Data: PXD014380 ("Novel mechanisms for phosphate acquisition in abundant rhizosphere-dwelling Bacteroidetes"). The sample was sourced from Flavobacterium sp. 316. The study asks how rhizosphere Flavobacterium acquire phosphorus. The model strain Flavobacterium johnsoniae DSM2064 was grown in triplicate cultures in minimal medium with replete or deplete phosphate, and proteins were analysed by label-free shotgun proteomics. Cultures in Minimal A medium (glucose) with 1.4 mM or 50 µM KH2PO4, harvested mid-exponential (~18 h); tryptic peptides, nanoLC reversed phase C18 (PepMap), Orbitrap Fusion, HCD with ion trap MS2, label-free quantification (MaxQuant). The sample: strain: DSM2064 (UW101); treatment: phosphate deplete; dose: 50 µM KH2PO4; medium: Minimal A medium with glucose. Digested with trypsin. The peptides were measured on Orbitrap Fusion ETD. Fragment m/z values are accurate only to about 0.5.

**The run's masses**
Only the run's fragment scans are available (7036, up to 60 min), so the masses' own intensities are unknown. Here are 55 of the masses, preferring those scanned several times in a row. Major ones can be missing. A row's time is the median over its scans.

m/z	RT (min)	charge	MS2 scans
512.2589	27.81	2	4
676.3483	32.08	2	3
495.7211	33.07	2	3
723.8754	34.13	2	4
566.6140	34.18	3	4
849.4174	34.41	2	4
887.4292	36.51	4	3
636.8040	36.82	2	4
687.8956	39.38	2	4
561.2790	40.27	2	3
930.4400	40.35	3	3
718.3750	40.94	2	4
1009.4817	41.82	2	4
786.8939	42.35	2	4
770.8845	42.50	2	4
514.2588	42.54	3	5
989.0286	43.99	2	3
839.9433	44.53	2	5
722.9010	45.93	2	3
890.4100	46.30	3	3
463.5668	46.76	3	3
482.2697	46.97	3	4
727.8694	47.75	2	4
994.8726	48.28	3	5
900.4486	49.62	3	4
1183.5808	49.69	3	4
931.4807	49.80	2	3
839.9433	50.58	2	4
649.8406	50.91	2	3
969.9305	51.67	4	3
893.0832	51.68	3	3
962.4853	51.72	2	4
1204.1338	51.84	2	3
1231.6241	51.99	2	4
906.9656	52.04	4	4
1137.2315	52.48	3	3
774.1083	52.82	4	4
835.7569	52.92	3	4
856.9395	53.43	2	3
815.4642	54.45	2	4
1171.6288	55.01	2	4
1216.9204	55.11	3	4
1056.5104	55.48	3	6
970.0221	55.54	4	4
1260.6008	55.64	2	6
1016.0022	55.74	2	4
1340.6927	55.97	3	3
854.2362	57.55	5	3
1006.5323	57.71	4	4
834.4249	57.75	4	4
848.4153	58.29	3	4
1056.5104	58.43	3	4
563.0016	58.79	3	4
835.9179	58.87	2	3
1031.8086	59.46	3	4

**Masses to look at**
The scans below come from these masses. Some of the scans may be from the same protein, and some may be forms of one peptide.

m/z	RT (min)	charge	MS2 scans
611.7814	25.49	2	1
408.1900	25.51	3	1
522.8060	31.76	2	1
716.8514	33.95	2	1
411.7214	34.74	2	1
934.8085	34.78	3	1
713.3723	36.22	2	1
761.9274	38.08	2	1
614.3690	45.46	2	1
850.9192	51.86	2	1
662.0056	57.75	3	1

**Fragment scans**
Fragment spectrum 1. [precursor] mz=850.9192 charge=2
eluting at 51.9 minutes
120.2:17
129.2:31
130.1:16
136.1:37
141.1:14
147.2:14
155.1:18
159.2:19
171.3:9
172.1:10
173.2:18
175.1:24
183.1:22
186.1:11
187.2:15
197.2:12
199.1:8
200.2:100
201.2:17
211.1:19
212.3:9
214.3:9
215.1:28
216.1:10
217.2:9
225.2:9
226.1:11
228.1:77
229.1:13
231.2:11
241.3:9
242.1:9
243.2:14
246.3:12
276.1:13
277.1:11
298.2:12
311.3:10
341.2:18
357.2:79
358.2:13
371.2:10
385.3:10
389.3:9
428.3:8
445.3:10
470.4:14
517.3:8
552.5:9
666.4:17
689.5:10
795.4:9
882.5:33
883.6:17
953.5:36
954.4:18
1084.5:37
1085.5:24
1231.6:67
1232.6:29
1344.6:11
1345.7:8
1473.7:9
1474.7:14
Top hit: NIEIFMASENYLSR(me)
Confidence in the match: likely, 80%
Alternative assignments: anything else [long shot, 20%]
Labelled peaks:
120.2 imm. F
136.1 imm. Y
172.1 y1-NH3
200.2 a2
211.1 b2-NH3
228.1 b2
276.1 y2
357.2 b3
358.2 b3 M+1
371.2 y3-H2O
389.3 y3
470.4 b4
666.4 y5
795.4 y6
882.5 y7
883.6 y7 M+1
953.5 y8
954.4 y8 M+1
1084.5 y9
1085.5 y9 M+1
1231.6 y10
1232.6 y10 M+1
1344.6 y11
1345.7 y11 M+1
1473.7 y12

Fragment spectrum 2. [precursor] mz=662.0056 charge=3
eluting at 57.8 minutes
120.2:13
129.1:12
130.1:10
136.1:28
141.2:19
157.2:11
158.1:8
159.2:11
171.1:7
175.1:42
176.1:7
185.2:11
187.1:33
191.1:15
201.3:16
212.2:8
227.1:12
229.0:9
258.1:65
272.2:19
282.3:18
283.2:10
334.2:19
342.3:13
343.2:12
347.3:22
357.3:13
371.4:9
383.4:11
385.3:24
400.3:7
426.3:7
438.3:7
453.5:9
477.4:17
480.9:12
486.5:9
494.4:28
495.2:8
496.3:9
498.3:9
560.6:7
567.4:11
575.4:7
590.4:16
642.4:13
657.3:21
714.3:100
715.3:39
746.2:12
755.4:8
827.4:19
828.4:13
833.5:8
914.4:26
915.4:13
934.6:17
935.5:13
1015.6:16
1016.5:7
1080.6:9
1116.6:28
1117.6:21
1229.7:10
Top hit: ADALGVDIITTSLGYFGDR
Confidence in the match: near certain, 99%
Labelled peaks:
136.1 imm. Y
157.2 y1-H2O
159.2 a2
175.1 y1
187.1 b2
258.1 b3
272.2 y2-H2O
347.3 y3
400.3 a5
642.4 b7
657.3 y5
714.3 y6
715.3 y6 M+1
746.2 b15²⁺
755.4 b8
827.4 y7
828.4 y7 M+1
914.4 y8
915.4 y8 M+1
1015.6 y9
1016.5 y9 M+1
1116.6 y10
1117.6 y10 M+1
1229.7 y11

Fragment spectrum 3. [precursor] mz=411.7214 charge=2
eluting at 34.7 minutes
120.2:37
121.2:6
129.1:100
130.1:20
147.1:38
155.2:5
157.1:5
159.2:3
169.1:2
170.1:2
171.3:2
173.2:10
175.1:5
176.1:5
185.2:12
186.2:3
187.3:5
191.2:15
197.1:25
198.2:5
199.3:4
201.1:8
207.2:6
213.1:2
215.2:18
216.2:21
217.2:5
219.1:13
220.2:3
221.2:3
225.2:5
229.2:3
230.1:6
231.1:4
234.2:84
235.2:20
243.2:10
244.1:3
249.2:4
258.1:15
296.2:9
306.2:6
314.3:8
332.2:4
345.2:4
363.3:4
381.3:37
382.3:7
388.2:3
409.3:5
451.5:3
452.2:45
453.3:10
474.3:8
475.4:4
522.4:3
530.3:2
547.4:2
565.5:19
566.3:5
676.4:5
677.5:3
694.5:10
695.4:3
Top hit: GAEIAFSK
Confidence in the match: near certain, 99%
Labelled peaks:
120.2 imm. F
129.1 b2
147.1 y1
216.2 y2-H2O
230.1 a3
234.2 y2
258.1 b3
363.3 y3-H2O
381.3 y3
382.3 y3 M+1
452.2 y4
453.3 y4 M+1
547.4 y5-H2O
565.5 y5
566.3 y5 M+1
694.5 y6
695.4 y6 M+1

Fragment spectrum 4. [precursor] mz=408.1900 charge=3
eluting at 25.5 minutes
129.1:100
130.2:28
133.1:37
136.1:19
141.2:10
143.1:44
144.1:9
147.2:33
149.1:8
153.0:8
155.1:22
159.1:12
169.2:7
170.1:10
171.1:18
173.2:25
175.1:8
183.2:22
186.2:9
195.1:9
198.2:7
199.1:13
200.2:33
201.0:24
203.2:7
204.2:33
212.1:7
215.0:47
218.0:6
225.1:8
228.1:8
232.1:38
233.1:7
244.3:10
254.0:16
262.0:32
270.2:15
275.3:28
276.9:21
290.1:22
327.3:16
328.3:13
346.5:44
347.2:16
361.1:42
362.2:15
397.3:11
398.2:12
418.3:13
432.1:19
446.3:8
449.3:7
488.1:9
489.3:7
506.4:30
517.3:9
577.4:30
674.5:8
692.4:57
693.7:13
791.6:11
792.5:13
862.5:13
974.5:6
Top hit: AC(cam)EAVDAC(cam)AKK
Confidence in the match: near certain, 99%
Labelled peaks:
129.1 y1-H2O
147.2 y1
204.2 a2
232.1 b2
254.0 y4²⁺
275.3 y2
346.5 y3 or y6²⁺
361.1 b3
432.1 b4 or y8²⁺
489.3 y4-NH3
506.4 y4
577.4 y5
674.5 y6-H2O
692.4 y6
791.6 y7
862.5 y8
974.5 y9-NH3

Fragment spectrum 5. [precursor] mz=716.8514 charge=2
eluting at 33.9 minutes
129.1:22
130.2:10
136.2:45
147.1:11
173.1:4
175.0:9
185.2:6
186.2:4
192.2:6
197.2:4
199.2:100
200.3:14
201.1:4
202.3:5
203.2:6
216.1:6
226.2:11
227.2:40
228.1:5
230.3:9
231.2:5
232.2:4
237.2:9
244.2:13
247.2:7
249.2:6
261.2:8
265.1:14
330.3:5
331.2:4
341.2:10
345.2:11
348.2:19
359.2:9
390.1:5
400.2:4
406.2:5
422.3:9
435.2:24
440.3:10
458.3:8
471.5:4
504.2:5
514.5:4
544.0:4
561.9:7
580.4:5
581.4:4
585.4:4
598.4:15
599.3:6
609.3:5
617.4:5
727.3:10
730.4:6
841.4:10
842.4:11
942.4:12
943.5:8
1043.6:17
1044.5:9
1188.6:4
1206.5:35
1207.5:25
Top hit: IIYTTNEYSSNK
Confidence in the match: near certain, 99%
Labelled peaks:
129.1 y1-H2O
136.2 imm. Y
147.1 y1
199.2 a2
227.2 b2
261.2 y2
330.3 y3-H2O
348.2 y3
390.1 b3
435.2 y4
580.4 y5-H2O
598.4 y5
599.3 y5 M+1
727.3 y6
841.4 y7
942.4 y8
943.5 y8 M+1
1043.6 y9
1044.5 y9 M+1
1188.6 y10-H2O
1206.5 y10
1207.5 y10 M+1

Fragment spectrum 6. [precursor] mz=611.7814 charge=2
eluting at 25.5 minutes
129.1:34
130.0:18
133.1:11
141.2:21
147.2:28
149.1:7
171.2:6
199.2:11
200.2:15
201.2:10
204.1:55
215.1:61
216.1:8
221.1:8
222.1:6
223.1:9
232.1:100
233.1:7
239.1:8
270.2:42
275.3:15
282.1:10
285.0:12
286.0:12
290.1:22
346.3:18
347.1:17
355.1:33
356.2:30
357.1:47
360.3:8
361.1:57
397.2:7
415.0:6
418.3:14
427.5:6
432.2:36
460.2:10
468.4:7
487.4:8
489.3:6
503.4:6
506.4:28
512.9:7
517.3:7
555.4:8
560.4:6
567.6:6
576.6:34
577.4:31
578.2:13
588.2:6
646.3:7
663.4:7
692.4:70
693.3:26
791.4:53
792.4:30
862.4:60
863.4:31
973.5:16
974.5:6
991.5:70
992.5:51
The same neutral mass as scan 4, in a different charge state and at about the same time. The peaks in common include scan 4's b2, b3, y1, y2, y4, y6, y7 and y8.
Top hit: AC(cam)EAVDAC(cam)AKK
Confidence in the match: near certain, 99%
Labelled peaks:
129.1 y1-H2O
147.2 y1
204.1 a2
232.1 b2
275.3 y2
346.3 y3
361.1 b3
432.2 b4
487.4 y9-H2O²⁺
489.3 y4-NH3
506.4 y4
560.4 y5-NH3
576.6 y10²⁺
646.3 b6
692.4 y6
693.3 y6 M+1
791.4 y7
792.4 y7 M+1
862.4 y8
863.4 y8 M+1
973.5 y9-H2O
991.5 y9
992.5 y9 M+1

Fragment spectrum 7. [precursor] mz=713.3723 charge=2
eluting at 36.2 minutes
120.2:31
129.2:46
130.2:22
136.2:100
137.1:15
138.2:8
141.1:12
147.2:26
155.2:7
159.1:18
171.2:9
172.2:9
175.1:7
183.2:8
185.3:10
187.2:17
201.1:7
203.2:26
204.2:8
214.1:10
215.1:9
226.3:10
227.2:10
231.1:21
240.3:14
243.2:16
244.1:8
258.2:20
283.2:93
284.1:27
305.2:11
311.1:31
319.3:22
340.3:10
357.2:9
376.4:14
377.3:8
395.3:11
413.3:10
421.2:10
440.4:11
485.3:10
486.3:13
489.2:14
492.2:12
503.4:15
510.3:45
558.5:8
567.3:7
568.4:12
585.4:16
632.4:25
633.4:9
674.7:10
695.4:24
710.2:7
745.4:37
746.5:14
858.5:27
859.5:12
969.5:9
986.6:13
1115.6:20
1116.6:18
Top hit: FYEQLLENNKK
Confidence in the match: near certain, 99%
Labelled peaks:
129.2 y1-H2O
136.2 imm. Y
147.2 y1
258.2 y2-NH3
283.2 a2
311.1 b2
485.3 y4-H2O
486.3 y4-NH3
503.4 y4
558.5 y9²⁺
568.4 b4
632.4 y5
633.4 y5 M+1
745.4 y6
746.5 y6 M+1
858.5 y7
859.5 y7 M+1
969.5 y8-NH3
986.6 y8
1115.6 y9
1116.6 y9 M+1

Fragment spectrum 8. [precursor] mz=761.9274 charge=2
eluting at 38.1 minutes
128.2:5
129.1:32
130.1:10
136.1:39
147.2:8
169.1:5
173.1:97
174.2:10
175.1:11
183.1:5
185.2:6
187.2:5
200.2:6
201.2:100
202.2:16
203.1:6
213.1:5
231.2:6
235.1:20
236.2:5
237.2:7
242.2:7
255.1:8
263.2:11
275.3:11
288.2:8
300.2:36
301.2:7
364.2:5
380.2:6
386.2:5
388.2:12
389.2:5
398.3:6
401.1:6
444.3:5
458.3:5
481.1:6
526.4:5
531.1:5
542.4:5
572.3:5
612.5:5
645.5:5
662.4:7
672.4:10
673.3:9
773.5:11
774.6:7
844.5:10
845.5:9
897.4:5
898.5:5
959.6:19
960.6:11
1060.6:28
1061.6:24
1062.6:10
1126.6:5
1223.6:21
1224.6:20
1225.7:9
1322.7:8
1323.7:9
Top hit: no peptide assigned

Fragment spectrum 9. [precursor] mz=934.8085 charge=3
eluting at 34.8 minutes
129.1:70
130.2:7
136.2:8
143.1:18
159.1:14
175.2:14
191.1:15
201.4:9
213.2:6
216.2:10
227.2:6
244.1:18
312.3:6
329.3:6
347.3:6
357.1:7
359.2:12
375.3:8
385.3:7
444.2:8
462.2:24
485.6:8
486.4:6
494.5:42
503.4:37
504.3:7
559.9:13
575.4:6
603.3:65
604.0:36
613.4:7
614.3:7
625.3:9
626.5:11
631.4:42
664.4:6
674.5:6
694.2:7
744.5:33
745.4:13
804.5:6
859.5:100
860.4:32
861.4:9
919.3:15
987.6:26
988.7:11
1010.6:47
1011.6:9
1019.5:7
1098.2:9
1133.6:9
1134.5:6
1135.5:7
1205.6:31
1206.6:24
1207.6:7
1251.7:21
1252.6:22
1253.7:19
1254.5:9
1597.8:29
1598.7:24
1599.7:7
Top hit: none found

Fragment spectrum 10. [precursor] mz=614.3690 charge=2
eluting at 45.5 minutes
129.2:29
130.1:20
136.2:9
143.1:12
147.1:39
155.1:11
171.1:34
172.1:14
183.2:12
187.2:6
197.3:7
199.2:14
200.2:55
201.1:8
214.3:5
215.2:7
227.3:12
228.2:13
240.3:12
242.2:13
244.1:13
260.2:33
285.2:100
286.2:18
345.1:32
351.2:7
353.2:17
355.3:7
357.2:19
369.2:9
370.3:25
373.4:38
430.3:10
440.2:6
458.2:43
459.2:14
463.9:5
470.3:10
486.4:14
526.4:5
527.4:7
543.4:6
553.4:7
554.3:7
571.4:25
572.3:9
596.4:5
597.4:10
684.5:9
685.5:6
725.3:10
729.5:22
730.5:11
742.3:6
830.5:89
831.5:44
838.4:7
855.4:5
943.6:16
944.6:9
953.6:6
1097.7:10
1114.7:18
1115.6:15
Top hit: NIGSEALGLLIK
Confidence in the match: near certain, 99%
Labelled peaks:
129.2 y1-H2O
147.1 y1
200.2 a2
228.2 b2
242.2 y2-H2O
260.2 y2
285.2 b3
355.3 y3-H2O
373.4 y3
486.4 y4
526.4 y5-NH3
543.4 y5
572.3 b6
725.3 b8-NH3
742.3 b8
838.4 b9-NH3
855.4 b9
943.6 y9
944.6 y9 M+1

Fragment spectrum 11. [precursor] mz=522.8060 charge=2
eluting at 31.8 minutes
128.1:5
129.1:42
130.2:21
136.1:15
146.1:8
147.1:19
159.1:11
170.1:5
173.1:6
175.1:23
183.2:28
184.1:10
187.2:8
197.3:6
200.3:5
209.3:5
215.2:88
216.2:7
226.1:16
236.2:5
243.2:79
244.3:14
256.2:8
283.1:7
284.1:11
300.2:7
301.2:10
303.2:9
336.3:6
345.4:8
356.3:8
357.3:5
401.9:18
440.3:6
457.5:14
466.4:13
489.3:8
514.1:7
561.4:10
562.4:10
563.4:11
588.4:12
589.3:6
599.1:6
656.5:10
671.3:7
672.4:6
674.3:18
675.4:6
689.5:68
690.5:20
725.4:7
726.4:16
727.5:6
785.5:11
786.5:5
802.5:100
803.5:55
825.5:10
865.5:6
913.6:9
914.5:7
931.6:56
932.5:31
Top hit: IEITVRGEK
Confidence in the match: near certain, 99%
Labelled peaks:
129.1 y1-H2O
147.1 y1
215.2 a2
243.2 b2
345.4 y6²⁺
356.3 b3
401.9 y7²⁺
457.5 y8-H2O²⁺ or b4
466.4 y8²⁺
489.3 y4
588.4 y5
589.3 y5 M+1
671.3 y6-H2O
689.5 y6
690.5 y6 M+1
785.5 y7-NH3
786.5 y7-NH3 M+1
802.5 y7
803.5 y7 M+1
913.6 y8-H2O
931.6 y8
932.5 y8 M+1

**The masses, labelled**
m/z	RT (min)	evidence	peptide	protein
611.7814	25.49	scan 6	AC(cam)EAVDAC(cam)AKK	gpmI
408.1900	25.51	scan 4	AC(cam)EAVDAC(cam)AKK	gpmI
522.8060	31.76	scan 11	IEITVRGEK	DUF2874 domain containing protein (A0A444W0B4)
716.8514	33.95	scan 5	IIYTTNEYSSNK	Susd and RagB outer membrane lipoprotein (A0ABY0M4T9)
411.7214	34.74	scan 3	GAEIAFSK	Por secretion system C-terminal sorting domain-containing protein (A0ABY0LIW0)
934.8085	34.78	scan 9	unlabelled	-
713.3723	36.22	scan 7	FYEQLLENNKK	Carbonic anhydrase 2 (A0A444W505)
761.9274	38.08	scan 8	unlabelled	-
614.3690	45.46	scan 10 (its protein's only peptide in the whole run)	NIGSEALGLLIK	speG (rests on one peptide)
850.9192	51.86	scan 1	NIEIFMASENYLSR(me) (uncertain)	Susd and RagB outer membrane lipoprotein (A0ABY0M4T9), if the peptide is right
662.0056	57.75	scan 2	ADALGVDIITTSLGYFGDR	Por secretion system C-terminal sorting domain-containing protein (A0ABY0LIW0)

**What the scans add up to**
- Scans 2 and 3: 2 peptides of Por secretion system C-terminal sorting domain-containing protein (SAMN02927916_1523, A0ABY0LIW0, Flavobacterium anhuiense). These scans cover residues 268-286 and 308-315 of its 535 residues.